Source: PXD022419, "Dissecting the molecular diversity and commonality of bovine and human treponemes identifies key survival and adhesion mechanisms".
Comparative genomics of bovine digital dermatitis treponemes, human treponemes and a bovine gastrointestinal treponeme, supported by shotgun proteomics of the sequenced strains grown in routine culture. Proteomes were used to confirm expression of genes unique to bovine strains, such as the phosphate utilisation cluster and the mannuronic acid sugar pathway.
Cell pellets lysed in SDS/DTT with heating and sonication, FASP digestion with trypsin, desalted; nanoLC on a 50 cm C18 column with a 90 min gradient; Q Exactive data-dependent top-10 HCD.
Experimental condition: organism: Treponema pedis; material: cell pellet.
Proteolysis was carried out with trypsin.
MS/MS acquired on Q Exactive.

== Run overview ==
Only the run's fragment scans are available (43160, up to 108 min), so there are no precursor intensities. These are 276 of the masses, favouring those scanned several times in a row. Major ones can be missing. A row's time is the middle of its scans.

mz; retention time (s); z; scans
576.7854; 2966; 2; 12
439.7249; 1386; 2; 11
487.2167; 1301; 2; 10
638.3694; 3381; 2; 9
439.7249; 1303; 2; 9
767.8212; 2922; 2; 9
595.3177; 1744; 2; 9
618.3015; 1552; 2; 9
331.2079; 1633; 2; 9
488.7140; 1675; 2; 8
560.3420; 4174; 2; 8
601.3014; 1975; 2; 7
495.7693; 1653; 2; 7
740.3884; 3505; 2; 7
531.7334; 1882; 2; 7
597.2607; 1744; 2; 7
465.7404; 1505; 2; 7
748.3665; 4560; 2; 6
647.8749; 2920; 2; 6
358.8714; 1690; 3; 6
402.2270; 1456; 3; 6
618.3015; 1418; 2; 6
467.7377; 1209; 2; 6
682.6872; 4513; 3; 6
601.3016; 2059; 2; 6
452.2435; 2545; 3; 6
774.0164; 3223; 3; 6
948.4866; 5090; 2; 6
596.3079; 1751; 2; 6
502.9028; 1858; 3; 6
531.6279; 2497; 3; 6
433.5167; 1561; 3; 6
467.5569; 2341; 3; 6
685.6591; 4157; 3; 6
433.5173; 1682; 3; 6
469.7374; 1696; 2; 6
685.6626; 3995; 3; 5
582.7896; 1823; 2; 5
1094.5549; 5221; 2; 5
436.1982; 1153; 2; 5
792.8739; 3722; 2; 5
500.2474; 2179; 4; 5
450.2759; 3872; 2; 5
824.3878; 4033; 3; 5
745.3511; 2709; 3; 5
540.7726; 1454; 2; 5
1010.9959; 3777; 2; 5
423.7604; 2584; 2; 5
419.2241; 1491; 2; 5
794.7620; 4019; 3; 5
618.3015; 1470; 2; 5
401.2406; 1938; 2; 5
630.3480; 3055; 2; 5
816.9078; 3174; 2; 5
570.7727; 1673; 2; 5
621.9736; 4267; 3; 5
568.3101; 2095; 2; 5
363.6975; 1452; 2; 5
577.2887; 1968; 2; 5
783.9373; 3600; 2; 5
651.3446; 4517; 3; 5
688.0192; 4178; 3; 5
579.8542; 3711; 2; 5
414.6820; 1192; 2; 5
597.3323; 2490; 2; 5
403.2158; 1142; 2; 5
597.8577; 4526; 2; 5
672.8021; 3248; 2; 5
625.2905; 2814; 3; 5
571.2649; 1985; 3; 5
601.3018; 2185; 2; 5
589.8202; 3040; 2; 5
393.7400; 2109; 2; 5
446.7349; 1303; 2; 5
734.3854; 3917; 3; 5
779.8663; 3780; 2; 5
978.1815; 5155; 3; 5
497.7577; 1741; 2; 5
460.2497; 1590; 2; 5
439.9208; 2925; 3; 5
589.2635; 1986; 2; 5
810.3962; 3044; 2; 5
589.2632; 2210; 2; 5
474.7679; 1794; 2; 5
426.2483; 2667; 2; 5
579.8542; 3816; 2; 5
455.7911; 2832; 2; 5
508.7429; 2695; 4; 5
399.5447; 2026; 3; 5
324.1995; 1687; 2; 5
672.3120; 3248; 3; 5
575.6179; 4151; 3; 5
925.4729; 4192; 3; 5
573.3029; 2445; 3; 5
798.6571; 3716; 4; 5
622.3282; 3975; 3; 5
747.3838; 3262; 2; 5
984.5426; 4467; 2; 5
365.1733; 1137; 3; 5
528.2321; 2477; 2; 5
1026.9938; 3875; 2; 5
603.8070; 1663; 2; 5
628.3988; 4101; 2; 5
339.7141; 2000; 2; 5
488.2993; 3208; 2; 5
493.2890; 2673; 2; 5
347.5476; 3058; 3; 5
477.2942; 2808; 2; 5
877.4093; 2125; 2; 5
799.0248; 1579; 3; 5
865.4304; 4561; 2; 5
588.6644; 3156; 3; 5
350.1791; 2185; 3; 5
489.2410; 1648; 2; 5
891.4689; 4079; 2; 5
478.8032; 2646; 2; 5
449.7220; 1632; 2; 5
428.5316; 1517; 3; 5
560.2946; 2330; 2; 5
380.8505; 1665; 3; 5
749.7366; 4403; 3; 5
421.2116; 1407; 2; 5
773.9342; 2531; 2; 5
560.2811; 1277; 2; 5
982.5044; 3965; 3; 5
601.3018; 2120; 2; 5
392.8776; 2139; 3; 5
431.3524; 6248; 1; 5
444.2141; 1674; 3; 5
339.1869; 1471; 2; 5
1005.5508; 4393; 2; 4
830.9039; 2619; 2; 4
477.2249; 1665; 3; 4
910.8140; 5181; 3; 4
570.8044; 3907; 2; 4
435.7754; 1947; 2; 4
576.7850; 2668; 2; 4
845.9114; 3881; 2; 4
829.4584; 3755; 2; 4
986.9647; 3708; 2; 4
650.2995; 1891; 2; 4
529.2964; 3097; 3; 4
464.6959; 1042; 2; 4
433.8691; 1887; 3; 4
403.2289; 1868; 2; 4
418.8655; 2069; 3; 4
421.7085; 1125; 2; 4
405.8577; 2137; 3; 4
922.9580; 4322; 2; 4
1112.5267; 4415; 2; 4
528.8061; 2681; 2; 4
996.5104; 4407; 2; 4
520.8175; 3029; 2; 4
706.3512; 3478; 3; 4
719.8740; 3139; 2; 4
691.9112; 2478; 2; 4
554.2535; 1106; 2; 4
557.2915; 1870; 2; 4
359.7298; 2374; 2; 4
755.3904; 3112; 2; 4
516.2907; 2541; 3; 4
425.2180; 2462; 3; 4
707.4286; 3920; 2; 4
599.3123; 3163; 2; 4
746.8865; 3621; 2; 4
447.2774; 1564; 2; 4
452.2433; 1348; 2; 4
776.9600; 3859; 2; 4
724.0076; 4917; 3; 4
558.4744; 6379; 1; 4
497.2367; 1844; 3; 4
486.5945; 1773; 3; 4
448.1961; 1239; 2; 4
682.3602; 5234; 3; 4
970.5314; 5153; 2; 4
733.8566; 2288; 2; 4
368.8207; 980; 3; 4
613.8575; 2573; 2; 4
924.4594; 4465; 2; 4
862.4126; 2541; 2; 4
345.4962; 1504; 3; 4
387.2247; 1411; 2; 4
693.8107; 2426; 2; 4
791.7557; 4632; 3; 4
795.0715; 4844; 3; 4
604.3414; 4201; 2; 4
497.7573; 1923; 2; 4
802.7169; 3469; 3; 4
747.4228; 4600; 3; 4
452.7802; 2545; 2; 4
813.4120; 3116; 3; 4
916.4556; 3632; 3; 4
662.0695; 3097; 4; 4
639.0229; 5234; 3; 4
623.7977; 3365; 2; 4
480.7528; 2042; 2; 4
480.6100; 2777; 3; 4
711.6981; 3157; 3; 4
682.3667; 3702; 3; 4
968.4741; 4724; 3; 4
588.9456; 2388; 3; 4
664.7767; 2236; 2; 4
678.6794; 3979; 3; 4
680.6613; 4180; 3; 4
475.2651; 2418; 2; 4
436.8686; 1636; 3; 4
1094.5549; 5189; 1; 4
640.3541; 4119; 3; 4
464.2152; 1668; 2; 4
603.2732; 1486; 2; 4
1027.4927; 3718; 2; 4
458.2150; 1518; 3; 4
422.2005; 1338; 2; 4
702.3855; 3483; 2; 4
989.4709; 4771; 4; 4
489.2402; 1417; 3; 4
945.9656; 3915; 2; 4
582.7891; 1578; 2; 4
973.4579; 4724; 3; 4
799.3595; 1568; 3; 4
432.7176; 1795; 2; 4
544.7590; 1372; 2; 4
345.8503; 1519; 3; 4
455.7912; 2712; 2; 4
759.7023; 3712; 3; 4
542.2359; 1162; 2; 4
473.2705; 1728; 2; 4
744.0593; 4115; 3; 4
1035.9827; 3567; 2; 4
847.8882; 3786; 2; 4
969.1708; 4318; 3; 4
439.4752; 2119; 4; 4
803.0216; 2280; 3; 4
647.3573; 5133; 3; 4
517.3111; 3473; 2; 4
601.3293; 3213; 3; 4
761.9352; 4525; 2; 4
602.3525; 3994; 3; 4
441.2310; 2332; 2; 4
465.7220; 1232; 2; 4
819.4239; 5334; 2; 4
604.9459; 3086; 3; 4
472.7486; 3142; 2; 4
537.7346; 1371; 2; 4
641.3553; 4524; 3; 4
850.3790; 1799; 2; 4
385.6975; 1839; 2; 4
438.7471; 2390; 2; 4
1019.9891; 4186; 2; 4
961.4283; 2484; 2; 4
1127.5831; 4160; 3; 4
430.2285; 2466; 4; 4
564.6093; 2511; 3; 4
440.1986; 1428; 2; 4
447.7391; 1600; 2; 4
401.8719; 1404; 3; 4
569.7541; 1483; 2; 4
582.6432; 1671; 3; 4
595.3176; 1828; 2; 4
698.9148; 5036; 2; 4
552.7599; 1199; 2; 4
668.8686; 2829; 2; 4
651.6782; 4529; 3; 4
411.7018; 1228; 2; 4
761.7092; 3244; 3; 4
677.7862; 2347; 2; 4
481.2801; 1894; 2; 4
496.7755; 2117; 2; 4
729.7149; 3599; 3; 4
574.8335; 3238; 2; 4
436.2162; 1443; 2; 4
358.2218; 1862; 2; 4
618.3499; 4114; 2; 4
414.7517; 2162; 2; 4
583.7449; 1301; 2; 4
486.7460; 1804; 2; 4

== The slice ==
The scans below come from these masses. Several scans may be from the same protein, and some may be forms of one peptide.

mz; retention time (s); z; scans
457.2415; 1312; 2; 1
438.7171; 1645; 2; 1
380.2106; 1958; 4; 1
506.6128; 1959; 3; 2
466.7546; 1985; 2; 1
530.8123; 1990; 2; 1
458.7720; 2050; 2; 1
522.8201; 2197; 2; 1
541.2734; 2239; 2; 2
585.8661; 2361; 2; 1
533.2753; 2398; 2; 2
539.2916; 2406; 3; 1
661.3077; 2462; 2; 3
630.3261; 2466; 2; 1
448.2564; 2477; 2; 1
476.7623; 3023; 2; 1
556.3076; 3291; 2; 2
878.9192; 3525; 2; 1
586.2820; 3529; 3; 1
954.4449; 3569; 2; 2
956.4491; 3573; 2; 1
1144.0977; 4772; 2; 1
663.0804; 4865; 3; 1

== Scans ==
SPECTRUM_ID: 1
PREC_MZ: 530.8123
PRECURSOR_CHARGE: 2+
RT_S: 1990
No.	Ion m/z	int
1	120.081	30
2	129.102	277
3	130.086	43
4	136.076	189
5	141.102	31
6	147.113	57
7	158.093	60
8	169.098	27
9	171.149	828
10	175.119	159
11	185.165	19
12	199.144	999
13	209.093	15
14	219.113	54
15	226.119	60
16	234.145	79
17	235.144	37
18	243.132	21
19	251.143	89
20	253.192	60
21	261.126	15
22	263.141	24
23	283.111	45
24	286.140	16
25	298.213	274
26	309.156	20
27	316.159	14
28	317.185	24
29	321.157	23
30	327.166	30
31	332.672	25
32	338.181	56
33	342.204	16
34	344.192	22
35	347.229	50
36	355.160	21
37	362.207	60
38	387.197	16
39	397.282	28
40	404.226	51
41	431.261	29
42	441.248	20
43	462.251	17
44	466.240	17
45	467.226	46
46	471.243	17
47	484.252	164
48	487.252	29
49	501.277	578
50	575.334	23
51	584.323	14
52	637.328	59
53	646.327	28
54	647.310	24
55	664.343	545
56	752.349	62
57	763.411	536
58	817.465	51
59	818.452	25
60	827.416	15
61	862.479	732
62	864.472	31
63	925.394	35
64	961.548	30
Fragment annotation:
136.076	imm Y
141.102	PA-CO internal
158.093	y1-NH3+
169.098	PA internal
171.149	a2+
175.119	y1+
199.144	b2+
226.119	PAG internal
235.144	VY-CO internal
251.143	y5++
261.126	YP internal
263.141	VY internal
298.213	b3+
316.159	y3-NH3+
327.166	PAGT internal
332.672	y6++
362.207	VVY internal
387.197	y4-NH3+
397.282	b4+
404.226	y4+
484.252	y5-NH3+
501.277	y5+
646.327	y6-H2O+
647.310	y6-NH3+
664.343	y6+
763.411	y7+
862.479	y8+
961.548	y9+
Best hit: VVVVYPAGTR
Certainty: secure, 99%
Alternatives: none

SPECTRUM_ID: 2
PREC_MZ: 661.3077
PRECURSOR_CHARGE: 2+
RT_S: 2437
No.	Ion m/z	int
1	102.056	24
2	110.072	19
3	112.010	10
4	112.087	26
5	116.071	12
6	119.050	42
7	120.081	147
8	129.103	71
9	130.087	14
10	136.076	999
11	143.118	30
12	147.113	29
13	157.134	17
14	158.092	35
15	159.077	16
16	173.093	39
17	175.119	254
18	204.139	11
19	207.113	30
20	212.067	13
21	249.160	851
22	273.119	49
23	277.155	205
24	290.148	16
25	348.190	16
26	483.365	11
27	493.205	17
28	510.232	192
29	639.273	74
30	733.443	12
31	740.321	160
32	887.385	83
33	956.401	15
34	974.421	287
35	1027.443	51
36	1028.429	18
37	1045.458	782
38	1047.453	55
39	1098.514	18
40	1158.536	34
Fragment annotation:
102.056	imm E
112.087	imm R-NH3
120.081	imm F
136.076	imm Y
158.092	y1-NH3+
159.077	AS internal
175.119	y1+
249.160	a2+
273.119	y2-NH3+
277.155	b2+
290.148	y2+
348.190	b3+
493.205	y4-NH3+
510.232	y4+
639.273	y5+
740.321	y6+
887.385	y7+
956.401	y8-H2O+
974.421	y8+
1027.443	y9-H2O+
1028.429	y9-NH3+
1045.458	y9+
1158.536	y10+
Best hit: YIASFTEGYDR
Certainty: secure, 99%
Alternatives: none

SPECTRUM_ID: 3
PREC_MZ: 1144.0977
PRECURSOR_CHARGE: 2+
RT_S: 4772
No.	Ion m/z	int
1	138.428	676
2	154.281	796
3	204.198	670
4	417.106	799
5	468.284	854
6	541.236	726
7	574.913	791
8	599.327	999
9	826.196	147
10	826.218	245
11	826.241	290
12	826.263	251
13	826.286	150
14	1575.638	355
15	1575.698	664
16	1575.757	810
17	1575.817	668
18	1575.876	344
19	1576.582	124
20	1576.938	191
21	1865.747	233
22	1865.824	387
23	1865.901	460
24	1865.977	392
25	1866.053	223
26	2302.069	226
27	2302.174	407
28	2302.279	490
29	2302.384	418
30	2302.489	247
Fragment annotation: no assignments
Best hit: unknown

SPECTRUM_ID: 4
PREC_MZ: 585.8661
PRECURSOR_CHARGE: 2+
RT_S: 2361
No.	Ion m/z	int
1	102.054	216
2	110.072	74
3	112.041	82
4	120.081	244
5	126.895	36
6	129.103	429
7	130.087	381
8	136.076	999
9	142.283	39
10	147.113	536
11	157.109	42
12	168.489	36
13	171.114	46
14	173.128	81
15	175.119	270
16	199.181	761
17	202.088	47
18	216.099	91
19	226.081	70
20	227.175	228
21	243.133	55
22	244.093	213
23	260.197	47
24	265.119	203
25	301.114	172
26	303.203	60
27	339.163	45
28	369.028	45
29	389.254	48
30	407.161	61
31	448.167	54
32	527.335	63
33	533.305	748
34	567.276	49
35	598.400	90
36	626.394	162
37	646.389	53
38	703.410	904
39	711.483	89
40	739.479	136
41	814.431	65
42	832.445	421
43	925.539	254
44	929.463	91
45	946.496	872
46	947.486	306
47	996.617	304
Fragment annotation:
102.054	imm E
129.103	y1-H2O+
130.087	y1-NH3+
147.113	y1+
303.203	y3+
527.335	b5+
598.400	a6+
626.394	b6+
711.483	a7+
739.479	b7+
925.539	b9+
996.617	y10-H2O+
Best hit: RIISGVIEGVK
Certainty: secure, 99%
Alternatives: none
Further peaks fit a co-eluting peptide: LLNEGIGSTIR, 2+, precursor 586.84. Ions: y1+ 175.119, b2+ 227.175, y5+ 533.305, y6+ 646.389, y7+ 703.410, y8+ 832.445, y9+ 946.496

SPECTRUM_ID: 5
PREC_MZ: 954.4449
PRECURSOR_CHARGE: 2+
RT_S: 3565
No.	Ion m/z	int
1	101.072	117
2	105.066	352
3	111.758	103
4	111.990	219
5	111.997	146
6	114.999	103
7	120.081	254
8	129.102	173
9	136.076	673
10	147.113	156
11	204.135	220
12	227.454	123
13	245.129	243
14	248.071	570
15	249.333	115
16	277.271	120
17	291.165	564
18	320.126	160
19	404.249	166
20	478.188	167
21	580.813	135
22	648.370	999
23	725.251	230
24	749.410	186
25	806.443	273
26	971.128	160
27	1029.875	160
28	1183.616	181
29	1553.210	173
Fragment annotation:
120.081	imm F
129.102	y1-H2O+
136.076	imm Y
147.113	y1+
204.135	y2+
245.129	PF internal
248.071	b2+
291.165	y3+
404.249	y4+
648.370	y6+
725.251	b6+
749.410	y7+
806.443	y8+
1183.616	y11+
Best hit: SC[+57.0215]YENAVMFGTPFISGK
Certainty: probable, 90%
Alternatives: none

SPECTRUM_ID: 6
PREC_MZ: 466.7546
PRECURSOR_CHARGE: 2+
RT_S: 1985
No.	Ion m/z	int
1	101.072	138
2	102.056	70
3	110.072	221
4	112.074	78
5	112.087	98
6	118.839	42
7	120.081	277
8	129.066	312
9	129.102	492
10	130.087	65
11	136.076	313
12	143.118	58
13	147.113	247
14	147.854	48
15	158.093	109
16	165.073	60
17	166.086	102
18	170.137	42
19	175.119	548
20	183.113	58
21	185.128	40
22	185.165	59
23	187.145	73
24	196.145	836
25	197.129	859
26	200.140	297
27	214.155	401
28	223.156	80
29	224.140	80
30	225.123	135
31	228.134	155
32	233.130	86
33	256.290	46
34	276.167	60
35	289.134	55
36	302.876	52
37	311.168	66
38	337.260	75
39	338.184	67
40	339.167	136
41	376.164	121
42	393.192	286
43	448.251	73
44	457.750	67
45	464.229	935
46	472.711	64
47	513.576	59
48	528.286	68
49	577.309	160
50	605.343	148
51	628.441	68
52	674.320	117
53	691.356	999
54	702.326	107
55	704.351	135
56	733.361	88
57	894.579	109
Fragment annotation:
101.072	a1+
112.087	imm R-NH3
158.093	y1-NH3+
175.119	y1+
185.128	IA internal
200.140	IN-CO internal
214.155	a2+
224.140	b2-H2O+
225.123	b2-NH3+
228.134	IN internal
289.134	y2-NH3+
338.184	b3-H2O+
339.167	b3-NH3+
376.164	y3-NH3+
393.192	y3+
457.750	parent-H2O++
464.229	y4+
577.309	y5+
691.356	y6+
Best hit: QINIASMR
Certainty: secure, 99%
Alternatives: none

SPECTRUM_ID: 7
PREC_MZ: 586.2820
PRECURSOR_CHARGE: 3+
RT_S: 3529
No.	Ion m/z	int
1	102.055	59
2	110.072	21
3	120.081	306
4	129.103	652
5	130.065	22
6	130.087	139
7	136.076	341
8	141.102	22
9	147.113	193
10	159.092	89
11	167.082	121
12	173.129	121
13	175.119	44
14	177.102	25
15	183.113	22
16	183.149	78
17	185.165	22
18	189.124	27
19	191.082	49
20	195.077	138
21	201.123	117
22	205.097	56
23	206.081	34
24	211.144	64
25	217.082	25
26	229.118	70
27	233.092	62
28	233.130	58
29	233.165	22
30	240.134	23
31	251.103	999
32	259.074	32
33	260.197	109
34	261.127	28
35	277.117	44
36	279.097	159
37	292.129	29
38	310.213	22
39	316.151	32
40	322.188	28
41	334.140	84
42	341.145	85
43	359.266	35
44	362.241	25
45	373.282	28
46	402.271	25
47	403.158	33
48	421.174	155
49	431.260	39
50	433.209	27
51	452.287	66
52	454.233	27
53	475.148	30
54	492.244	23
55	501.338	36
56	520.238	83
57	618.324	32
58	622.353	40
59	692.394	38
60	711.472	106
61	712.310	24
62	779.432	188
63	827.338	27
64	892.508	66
Fragment annotation:
102.055	imm E
120.081	imm F
175.119	y1+
233.130	a2+
261.127	b2+
310.213	b3-CH4SO+
322.188	y2+
712.310	y5+
827.338	y6+
Best hit: M[+15.9949]ILDASAVIDC[+57.0215]TEFR
Certainty: favoured, 70%
Alternatives: something unlisted (outside chance, 30%)

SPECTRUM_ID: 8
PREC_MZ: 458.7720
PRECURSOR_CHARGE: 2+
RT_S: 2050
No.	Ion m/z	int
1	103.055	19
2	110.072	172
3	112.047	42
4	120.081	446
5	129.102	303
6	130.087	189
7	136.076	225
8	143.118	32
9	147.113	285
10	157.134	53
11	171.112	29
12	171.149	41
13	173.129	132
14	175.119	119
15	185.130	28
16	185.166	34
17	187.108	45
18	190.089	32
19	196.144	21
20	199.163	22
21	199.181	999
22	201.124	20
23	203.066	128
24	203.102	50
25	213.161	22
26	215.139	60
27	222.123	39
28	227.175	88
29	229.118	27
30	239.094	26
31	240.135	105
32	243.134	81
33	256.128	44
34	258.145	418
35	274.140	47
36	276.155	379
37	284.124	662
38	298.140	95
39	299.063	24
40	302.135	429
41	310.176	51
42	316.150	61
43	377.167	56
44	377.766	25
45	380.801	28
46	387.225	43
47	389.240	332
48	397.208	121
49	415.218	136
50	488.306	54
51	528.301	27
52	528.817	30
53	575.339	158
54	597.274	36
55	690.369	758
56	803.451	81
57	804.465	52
Fragment annotation:
129.102	y1-H2O+
130.087	y1-NH3+
147.113	y1+
185.166	VI-CO internal
187.108	SV internal
199.181	a2+
201.124	ID-CO internal
203.066	DS internal
213.161	VI internal
215.139	IE-CO internal
227.175	b2+
229.118	ID internal
243.134	IE internal
258.145	y2-H2O+
276.155	y2+
284.124	DSV-H2O internal
298.140	IDS-H2O internal
302.135	DSV internal
316.150	IDS internal
389.240	y3+
415.218	IDSV internal
488.306	y4+
528.301	b5+
575.339	y5+
690.369	y6+
803.451	y7+
Best hit: LIDSVIEK
Certainty: secure, 99%
Alternatives: none

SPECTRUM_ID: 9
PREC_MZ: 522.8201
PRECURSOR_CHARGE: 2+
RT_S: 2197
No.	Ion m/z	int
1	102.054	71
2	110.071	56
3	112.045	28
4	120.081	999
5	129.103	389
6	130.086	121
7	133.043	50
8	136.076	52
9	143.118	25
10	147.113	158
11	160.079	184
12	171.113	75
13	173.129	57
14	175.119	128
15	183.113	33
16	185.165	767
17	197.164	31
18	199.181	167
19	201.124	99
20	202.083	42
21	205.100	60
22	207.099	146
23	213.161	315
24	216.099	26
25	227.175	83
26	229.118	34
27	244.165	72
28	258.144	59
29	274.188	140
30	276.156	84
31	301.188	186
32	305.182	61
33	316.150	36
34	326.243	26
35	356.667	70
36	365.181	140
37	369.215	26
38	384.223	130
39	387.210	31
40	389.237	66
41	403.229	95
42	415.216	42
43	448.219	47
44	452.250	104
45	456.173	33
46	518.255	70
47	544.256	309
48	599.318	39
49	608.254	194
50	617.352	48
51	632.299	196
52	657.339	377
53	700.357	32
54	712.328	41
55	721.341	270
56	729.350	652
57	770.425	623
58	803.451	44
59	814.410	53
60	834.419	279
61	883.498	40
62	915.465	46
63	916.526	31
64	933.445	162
Fragment annotation: no assignments
Best hit: no confident match
Some peaks fit a peptide that may have been co-isolated: LGFPNDEVR, 2+, precursor 523.77. Ions: b2+ 171.113, y1+ 175.119, y2+ 274.188, y3+ 403.229, y4+ 518.255, y5+ 632.299, y6+ 729.350, y8+ 933.445

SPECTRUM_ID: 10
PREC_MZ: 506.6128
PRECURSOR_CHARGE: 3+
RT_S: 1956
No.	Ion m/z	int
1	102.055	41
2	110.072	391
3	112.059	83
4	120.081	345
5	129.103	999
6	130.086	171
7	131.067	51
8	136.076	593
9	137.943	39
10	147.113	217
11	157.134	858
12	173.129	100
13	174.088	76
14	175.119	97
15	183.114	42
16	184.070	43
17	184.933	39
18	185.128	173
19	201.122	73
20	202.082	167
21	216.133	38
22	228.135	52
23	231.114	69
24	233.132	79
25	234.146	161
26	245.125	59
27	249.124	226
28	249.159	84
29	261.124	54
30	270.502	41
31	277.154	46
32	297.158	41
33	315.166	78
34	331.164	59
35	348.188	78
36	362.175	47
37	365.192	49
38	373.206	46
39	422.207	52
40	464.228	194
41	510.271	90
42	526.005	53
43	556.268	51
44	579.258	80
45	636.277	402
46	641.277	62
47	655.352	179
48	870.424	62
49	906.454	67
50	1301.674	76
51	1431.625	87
Fragment annotation:
110.072	imm H
129.103	y1-H2O+
130.086	y1-NH3+
147.113	y1+
157.134	a2+
185.128	b2+
216.133	y2-H2O+
234.146	y2+
297.158	LNS-H2O internal
315.166	LNS internal
331.164	y3-NH3+
348.188	y3+
365.192	LNH internal
510.271	y9++
655.352	y6+
906.454	y8+
Best hit: ALNSILNHHAVNSK
Certainty: secure, 99%
Alternatives: none

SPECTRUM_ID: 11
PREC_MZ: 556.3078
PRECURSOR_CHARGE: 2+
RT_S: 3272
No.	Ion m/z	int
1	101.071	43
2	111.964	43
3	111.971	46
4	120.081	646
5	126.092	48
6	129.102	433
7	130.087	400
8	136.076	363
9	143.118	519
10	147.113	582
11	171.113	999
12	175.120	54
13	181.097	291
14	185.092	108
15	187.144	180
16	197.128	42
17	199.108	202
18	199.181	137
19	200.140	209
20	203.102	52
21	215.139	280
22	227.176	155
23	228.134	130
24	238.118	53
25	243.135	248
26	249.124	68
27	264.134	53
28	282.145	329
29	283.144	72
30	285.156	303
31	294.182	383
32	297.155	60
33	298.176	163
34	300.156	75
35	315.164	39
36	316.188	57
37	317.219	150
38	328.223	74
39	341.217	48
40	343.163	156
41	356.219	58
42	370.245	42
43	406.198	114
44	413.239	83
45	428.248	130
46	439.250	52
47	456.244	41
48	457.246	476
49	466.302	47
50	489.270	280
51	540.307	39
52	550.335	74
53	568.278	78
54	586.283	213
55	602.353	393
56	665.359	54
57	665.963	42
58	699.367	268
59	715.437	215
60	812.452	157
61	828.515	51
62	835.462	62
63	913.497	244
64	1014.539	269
Fragment annotation:
120.081	imm F
129.102	y1-H2O+
130.087	y1-NH3+
136.076	imm Y
147.113	y1+
171.113	a2+
181.097	b2-H2O+
185.092	TT-H2O internal
187.144	TL-CO internal
197.128	TL-H2O internal
199.108	b2+
199.181	LL-CO internal
203.102	TT internal
215.139	TL internal
227.176	LL internal
243.135	LE internal
282.145	b3-H2O+
294.182	y2+
298.176	TTL-H2O internal
300.156	b3+
316.188	TTL internal
328.223	TLL internal
356.219	LLE internal
406.198	LEY internal
413.239	b4+
457.246	y3+
568.278	y4-H2O+
586.283	y4+
699.367	y5+
812.452	y6+
913.497	y7+
1014.539	y8+
Best hit: PTTLLEYFK
Certainty: secure, 99%
Alternatives: none

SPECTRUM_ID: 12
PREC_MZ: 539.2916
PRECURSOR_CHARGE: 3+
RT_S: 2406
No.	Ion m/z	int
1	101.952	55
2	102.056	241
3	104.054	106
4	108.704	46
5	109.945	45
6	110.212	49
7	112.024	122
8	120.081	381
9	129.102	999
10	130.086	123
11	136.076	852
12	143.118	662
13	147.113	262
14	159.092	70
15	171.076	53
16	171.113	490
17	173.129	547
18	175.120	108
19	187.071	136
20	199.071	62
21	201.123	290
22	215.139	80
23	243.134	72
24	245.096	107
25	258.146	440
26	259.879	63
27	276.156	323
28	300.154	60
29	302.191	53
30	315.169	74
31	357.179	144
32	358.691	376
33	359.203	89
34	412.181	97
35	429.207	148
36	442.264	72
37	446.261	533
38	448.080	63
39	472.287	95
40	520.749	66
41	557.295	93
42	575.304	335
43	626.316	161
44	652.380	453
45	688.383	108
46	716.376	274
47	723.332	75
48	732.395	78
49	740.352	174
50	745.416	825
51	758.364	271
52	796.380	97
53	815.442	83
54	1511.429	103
Fragment annotation:
102.056	a1+
129.102	y1-H2O+
130.086	y1-NH3+
147.113	y1+
199.071	b2-H2O+
258.146	y2-H2O+
276.156	y2+
300.154	GLE internal
315.169	KAD internal
357.179	GLEG internal
429.207	KADN internal
446.261	y4+
557.295	y5-H2O+
575.304	y5+
626.316	b6-H2O+
688.383	y6+
740.352	b7-H2O+
745.416	y7+
758.364	b7+
Best hit: ESIKADNIGLEGLEK
Certainty: secure, 99%
Alternatives: none

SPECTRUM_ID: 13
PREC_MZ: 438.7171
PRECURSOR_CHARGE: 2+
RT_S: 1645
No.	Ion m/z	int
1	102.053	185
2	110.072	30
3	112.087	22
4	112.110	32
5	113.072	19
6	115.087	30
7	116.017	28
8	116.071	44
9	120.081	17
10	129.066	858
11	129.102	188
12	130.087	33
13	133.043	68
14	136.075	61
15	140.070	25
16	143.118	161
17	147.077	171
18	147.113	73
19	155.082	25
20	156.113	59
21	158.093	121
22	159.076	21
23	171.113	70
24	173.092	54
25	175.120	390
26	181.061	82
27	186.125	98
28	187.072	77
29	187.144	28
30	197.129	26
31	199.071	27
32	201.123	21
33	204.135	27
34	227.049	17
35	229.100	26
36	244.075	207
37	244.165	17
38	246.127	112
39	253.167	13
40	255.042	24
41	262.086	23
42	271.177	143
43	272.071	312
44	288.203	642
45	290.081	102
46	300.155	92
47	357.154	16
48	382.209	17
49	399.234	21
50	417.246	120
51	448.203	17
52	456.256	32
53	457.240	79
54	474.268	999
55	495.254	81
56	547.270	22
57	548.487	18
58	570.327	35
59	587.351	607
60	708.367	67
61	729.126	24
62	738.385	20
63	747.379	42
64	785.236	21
Fragment annotation:
112.087	imm R-NH3
133.043	imm C(cam)
143.118	IG-CO internal
158.093	y1-NH3+
159.076	GE-CO internal
171.113	IG internal
175.120	y1+
187.072	GE internal
262.086	a2+
271.177	y2-NH3+
272.071	b2-H2O+
288.203	y2+
290.081	b2+
300.155	IGE internal
399.234	y3-H2O+
417.246	y3+
456.256	y4-H2O+
457.240	y4-NH3+
474.268	y4+
570.327	y5-NH3+
587.351	y5+
747.379	y6+
Best hit: EC[+57.0215]IGELR
Certainty: secure, 99%
Alternatives: none

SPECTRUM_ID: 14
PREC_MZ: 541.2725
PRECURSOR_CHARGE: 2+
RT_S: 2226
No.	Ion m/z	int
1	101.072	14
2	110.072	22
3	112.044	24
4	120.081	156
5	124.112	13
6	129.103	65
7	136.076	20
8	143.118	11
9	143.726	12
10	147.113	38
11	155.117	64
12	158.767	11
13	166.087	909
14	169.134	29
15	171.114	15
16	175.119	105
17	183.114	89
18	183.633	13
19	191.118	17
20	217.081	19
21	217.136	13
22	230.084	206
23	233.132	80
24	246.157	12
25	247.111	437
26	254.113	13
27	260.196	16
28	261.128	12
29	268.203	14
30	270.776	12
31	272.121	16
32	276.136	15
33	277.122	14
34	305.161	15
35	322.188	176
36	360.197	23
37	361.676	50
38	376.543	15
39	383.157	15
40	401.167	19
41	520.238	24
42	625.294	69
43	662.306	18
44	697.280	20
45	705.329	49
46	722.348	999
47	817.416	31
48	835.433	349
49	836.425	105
Fragment annotation:
120.081	imm F
175.119	y1+
183.114	b2-CH4SO+
217.081	SE internal
233.132	M[+15.9949]L-CO internal
247.111	b2+
261.128	M[+15.9949]L internal
305.161	y2-NH3+
322.188	y2+
360.197	b3+
361.676	y6++
401.167	PSSE internal
625.294	y5+
722.348	y6+
817.416	y7-H2O+
835.433	y7+
Best hit: VM[+15.9949]LPSSEFR
Certainty: secure, 99%
Alternatives: none

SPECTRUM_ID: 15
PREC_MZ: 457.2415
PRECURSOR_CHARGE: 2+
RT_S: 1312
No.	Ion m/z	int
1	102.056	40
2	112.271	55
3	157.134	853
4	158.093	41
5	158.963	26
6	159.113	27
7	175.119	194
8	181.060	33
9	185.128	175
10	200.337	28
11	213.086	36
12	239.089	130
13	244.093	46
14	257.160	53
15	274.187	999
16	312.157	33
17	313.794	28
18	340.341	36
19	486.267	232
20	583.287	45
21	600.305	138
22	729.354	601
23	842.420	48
Fragment annotation:
102.056	imm E
157.134	a2+
158.093	y1-NH3+
175.119	y1+
185.128	b2+
213.086	PD internal
244.093	EN internal
257.160	y2-NH3+
274.187	y2+
312.157	PDV internal
486.267	y4+
583.287	y5-NH3+
600.305	y5+
729.354	y6+
Best hit: AIENPDVR
Certainty: secure, 99%
Alternatives: none

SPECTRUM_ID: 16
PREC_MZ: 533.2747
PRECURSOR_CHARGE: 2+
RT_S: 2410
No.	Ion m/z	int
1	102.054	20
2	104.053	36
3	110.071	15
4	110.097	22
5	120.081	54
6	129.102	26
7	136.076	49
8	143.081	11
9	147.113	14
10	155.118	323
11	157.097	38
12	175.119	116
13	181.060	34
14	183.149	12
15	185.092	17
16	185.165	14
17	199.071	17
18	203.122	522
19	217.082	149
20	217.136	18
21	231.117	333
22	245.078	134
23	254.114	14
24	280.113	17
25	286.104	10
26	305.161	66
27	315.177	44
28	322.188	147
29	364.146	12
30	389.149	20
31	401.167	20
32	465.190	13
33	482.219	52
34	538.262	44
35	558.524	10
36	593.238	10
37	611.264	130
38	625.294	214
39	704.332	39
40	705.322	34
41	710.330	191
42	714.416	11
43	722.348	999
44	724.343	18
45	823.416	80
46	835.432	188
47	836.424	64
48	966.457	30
Relative to scan 14, this peptide measures about 16.00 Da lighter. Recurring here: scan 14's y1+, y2+, y5+, y6+ and y7+. Shifted by that mass: scan 14's b2+ to 231.117.
Fragment annotation:
102.054	imm E
104.053	imm M
120.081	imm F
157.097	PS-CO internal
175.119	y1+
185.092	PS internal
199.071	SE-H2O internal
203.122	a2+
217.082	SE internal
231.117	b2+
305.161	y2-NH3+
322.188	y2+
401.167	PSSE internal
538.262	y4+
625.294	y5+
704.332	y6-H2O+
705.322	y6-NH3+
722.348	y6+
835.432	y7+
Best hit: VMLPSSEFR
Certainty: secure, 99%
Alternatives: none
Further peaks fit a co-eluting peptide: DEIVEC[+57.0215]FR, 2+, precursor 534.25. Ions: b2+ 245.078, y3+ 482.219, y4+ 611.264, y5+ 710.330, y6+ 823.416

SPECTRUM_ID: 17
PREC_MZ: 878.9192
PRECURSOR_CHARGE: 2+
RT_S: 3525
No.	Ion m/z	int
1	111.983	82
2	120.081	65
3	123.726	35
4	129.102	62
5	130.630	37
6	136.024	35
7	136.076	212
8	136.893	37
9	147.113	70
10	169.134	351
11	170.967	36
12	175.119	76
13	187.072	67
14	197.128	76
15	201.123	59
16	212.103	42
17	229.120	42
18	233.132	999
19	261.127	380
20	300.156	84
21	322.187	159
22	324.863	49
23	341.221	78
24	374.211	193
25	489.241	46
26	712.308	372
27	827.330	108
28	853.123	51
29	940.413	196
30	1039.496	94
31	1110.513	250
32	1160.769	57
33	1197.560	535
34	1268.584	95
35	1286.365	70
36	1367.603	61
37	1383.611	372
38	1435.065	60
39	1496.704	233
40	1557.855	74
Fragment annotation:
120.081	imm F
175.119	y1+
187.072	DA internal
197.128	b2-CH4SO+
201.123	LD-CO internal
229.120	LD internal
233.132	a2+
261.127	b2+
300.156	LDA internal
322.187	y2+
374.211	b3+
489.241	b4+
712.308	y5+
827.330	y6+
940.413	y7+
1039.496	y8+
1110.513	y9+
1197.560	y10+
1268.584	y11+
1383.611	y12+
1496.704	y13+
Best hit: M[+15.9949]ILDASAVIDC[+57.0215]TEFR
Certainty: secure, 99%
Alternatives: none

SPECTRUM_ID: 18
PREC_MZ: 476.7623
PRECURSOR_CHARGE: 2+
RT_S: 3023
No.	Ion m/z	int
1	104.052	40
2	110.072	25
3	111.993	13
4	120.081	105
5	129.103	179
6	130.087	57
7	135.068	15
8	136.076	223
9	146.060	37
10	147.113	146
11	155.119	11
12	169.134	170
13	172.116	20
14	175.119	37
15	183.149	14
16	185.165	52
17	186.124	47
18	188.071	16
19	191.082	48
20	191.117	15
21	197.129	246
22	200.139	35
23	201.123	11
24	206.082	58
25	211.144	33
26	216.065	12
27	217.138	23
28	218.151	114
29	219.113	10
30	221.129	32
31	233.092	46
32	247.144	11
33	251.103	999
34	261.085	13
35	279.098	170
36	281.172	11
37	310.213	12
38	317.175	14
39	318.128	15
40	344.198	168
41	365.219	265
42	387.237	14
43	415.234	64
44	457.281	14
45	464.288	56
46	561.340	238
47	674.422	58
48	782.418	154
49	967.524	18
Fragment annotation:
120.081	imm F
129.103	y1-H2O+
130.087	y1-NH3+
136.076	imm Y
147.113	y1+
169.134	PV-CO internal
183.149	LP-CO internal
191.117	FA-CO internal
197.129	PV internal
200.139	y2-H2O+
201.123	y2-NH3+
211.144	LP internal
218.151	y2+
219.113	FA internal
247.144	VF internal
251.103	a2+
261.085	b2-H2O+
279.098	b2+
281.172	y5++
310.213	LPV internal
344.198	PVF internal
365.219	y3+
415.234	PVFA internal
457.281	LPVF internal
464.288	y4+
561.340	y5+
674.422	y6+
Best hit: DYLPVFAK
Certainty: secure, 99%
Alternatives: none

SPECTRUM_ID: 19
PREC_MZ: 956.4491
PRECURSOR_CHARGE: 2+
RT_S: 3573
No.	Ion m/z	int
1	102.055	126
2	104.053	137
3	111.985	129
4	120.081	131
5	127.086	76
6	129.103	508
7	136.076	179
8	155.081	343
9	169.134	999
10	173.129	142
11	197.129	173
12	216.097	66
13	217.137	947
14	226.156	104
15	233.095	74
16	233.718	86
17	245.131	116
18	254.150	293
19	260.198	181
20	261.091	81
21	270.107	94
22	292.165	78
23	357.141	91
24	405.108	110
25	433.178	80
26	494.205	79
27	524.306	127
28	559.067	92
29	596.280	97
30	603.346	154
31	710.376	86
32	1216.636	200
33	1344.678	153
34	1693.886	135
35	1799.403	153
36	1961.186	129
Fragment annotation:
102.055	imm E
104.053	imm M
120.081	imm F
136.076	imm Y
217.137	a2+
245.131	b2+
260.198	y2+
494.205	YC[+57.0215]IG internal
524.306	y4+
710.376	y6+
Best hit: IMEGSTFYC[+57.0215]IGETYKI
Certainty: probable, 85%
Alternatives: something unlisted (outside chance, 15%)

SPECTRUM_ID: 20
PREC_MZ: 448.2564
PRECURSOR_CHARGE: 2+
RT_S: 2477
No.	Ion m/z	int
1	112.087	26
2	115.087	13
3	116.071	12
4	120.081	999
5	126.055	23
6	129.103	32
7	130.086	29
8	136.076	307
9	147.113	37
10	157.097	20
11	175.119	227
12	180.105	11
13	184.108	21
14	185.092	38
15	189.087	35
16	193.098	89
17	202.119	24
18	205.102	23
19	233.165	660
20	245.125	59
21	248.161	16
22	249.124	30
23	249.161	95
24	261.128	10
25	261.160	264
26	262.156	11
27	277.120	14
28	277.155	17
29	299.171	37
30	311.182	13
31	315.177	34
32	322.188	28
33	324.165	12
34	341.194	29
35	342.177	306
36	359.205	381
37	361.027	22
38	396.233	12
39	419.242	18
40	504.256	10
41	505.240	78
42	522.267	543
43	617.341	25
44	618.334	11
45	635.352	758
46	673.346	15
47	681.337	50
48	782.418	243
Fragment annotation:
112.087	imm R-NH3
120.081	imm F
136.076	imm Y
157.097	PS-CO internal
175.119	y1+
185.092	PS internal
233.165	a2+
245.125	y2-NH3+
249.161	IY-CO internal
261.160	b2+
277.155	IY internal
341.194	y3-H2O+
342.177	y3-NH3+
359.205	y3+
504.256	y4-H2O+
505.240	y4-NH3+
522.267	y4+
617.341	y5-H2O+
635.352	y5+
782.418	y6+
Best hit: LFIYPSR
Certainty: secure, 99%
Alternatives: none

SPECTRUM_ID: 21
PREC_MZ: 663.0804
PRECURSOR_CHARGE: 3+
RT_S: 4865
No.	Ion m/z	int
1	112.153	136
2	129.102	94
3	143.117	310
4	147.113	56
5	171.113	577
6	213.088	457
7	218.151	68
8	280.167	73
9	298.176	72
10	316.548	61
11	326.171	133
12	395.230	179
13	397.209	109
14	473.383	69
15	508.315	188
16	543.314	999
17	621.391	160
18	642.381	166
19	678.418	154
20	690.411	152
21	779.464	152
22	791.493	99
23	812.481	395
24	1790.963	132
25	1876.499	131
Fragment annotation:
129.102	y1-H2O+
143.117	a2+
147.113	y1+
171.113	b2+
213.088	PD internal
218.151	y2+
280.167	PSL-H2O internal
298.176	PSL internal
326.171	PDI internal
395.230	IPPS internal
397.209	PDIA internal
508.315	PPSLL internal
543.314	y5+
642.381	y6+
678.418	b7+
812.481	y8+
Best hit: VAIPPSLLISAIGIVPDIAK
Certainty: probable, 90%
Alternatives: none

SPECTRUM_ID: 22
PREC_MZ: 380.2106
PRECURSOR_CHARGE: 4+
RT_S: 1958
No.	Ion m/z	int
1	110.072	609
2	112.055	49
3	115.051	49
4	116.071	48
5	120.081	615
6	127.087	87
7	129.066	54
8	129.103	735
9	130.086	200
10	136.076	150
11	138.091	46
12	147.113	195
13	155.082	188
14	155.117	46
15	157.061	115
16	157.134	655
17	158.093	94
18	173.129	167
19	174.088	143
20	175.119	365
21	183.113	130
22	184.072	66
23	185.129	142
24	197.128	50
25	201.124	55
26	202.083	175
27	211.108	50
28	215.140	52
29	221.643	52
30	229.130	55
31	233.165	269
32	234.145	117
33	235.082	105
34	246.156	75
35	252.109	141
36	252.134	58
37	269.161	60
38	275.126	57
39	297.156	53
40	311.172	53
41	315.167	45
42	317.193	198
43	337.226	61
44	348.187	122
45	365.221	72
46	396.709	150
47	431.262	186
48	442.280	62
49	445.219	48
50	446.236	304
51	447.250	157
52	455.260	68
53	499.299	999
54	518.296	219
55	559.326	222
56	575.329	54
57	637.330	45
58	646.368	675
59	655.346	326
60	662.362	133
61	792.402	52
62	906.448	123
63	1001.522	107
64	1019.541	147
The same neutral mass as scan 10, in a different charge state and at about the same time. The peaks in common include scan 10's b2+, y1+, y2+, y3+, y6+ and y8+.
Fragment annotation:
110.072	imm H
129.103	y1-H2O+
130.086	y1-NH3+
147.113	y1+
157.134	a2+
185.129	b2+
234.145	y2+
297.156	LNS-H2O internal
315.167	LNS internal
348.187	y3+
396.709	y7++
445.219	y8-NH3++
447.250	y4+
518.296	y5+
637.330	y6-H2O+
655.346	y6+
792.402	y7+
906.448	y8+
1001.522	y9-H2O+
1019.541	y9+
Best hit: ALNSILNHHAVNSK
Certainty: secure, 99%
Alternatives: none

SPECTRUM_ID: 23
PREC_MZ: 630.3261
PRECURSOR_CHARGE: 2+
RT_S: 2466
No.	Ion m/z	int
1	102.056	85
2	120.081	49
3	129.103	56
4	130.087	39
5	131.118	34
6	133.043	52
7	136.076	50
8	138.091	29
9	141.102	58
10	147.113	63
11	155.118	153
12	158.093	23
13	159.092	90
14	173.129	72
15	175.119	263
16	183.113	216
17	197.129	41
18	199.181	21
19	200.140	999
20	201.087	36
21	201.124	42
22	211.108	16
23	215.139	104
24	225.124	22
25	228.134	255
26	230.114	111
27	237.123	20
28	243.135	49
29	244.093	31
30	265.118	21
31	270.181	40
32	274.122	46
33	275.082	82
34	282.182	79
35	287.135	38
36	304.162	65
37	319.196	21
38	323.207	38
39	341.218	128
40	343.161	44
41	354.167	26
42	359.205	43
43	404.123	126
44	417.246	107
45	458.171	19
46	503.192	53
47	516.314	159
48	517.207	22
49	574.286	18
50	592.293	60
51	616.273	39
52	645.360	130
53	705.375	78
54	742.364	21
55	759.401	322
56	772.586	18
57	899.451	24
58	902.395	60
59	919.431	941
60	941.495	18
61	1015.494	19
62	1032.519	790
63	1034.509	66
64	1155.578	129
Fragment annotation:
102.056	imm E
133.043	imm C(cam)
158.093	y1-NH3+
175.119	y1+
200.140	a2+
211.108	b2-NH3+
215.139	IE-CO internal
225.124	IE-H2O internal
228.134	b2+
243.135	IE internal
244.093	NE internal
274.122	LC[+57.0215] internal
275.082	C[+57.0215]N internal
287.135	y2-NH3+
304.162	y2+
323.207	b3-H2O+
341.218	b3+
343.161	NEV internal
404.123	C[+57.0215]NE internal
417.246	y3+
503.192	C[+57.0215]NEV internal
516.314	y4+
517.207	LC[+57.0215]NE internal
645.360	y5+
759.401	y6+
919.431	y7+
1015.494	y8-NH3+
1032.519	y8+
Best hit: NLLC[+57.0215]NEVIER
Certainty: secure, 99%
Alternatives: none

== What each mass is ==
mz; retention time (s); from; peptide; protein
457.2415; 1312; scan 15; AIENPDVR; plsC
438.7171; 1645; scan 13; EC[+57.0215]IGELR; secE
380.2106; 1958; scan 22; ALNSILNHHAVNSK; purL
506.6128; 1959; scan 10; ALNSILNHHAVNSK; purL
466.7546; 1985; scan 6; QINIASMR; plsC
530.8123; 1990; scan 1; VVVVYPAGTR; plsC
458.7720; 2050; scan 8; LIDSVIEK; plsC
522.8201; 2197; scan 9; unassigned; -
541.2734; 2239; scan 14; VM[+15.9949]LPSSEFR; plsC
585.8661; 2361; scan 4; RIISGVIEGVK; purL
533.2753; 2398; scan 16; VMLPSSEFR; plsC
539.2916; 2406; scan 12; ESIKADNIGLEGLEK; plsC
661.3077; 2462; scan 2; YIASFTEGYDR; plsC
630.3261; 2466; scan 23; NLLC[+57.0215]NEVIER; purL
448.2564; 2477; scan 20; LFIYPSR; plsC
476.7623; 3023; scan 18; DYLPVFAK; plsC
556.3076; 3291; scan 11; PTTLLEYFK; plsC
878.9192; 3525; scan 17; M[+15.9949]ILDASAVIDC[+57.0215]TEFR; plsC
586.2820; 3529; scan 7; M[+15.9949]ILDASAVIDC[+57.0215]TEFR (uncertain); plsC, if the peptide is right
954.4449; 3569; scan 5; SC[+57.0215]YENAVMFGTPFISGK; purL
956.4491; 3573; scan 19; IMEGSTFYC[+57.0215]IGETYKI; purL
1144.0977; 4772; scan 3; unassigned; -
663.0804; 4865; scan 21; VAIPPSLLISAIGIVPDIAK; purL

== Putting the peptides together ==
- Scans 1, 2, 6, 8, 11, 12, 14, 15, 16, 17, 18 and 20: 11 peptides of Putative phosphate acyltransferase (plsC, S6A200, Treponema pedis). These scans cover residues 6-22, 46-62, 127-144, 148-155, 164-171, 182-191 and 244-273 of its 301 residues. Scan 7 may belong here too.
- Scans 4, 5, 10, 19, 21, 22 and 23: 6 peptides of Phosphoribosylformylglycinamidine synthase subunit PurL (purL, S5ZXG4, Treponema pedis). These scans cover residues 142-151, 363-373, 621-634, 745-761, 776-795 and 930-945 of its 945 residues.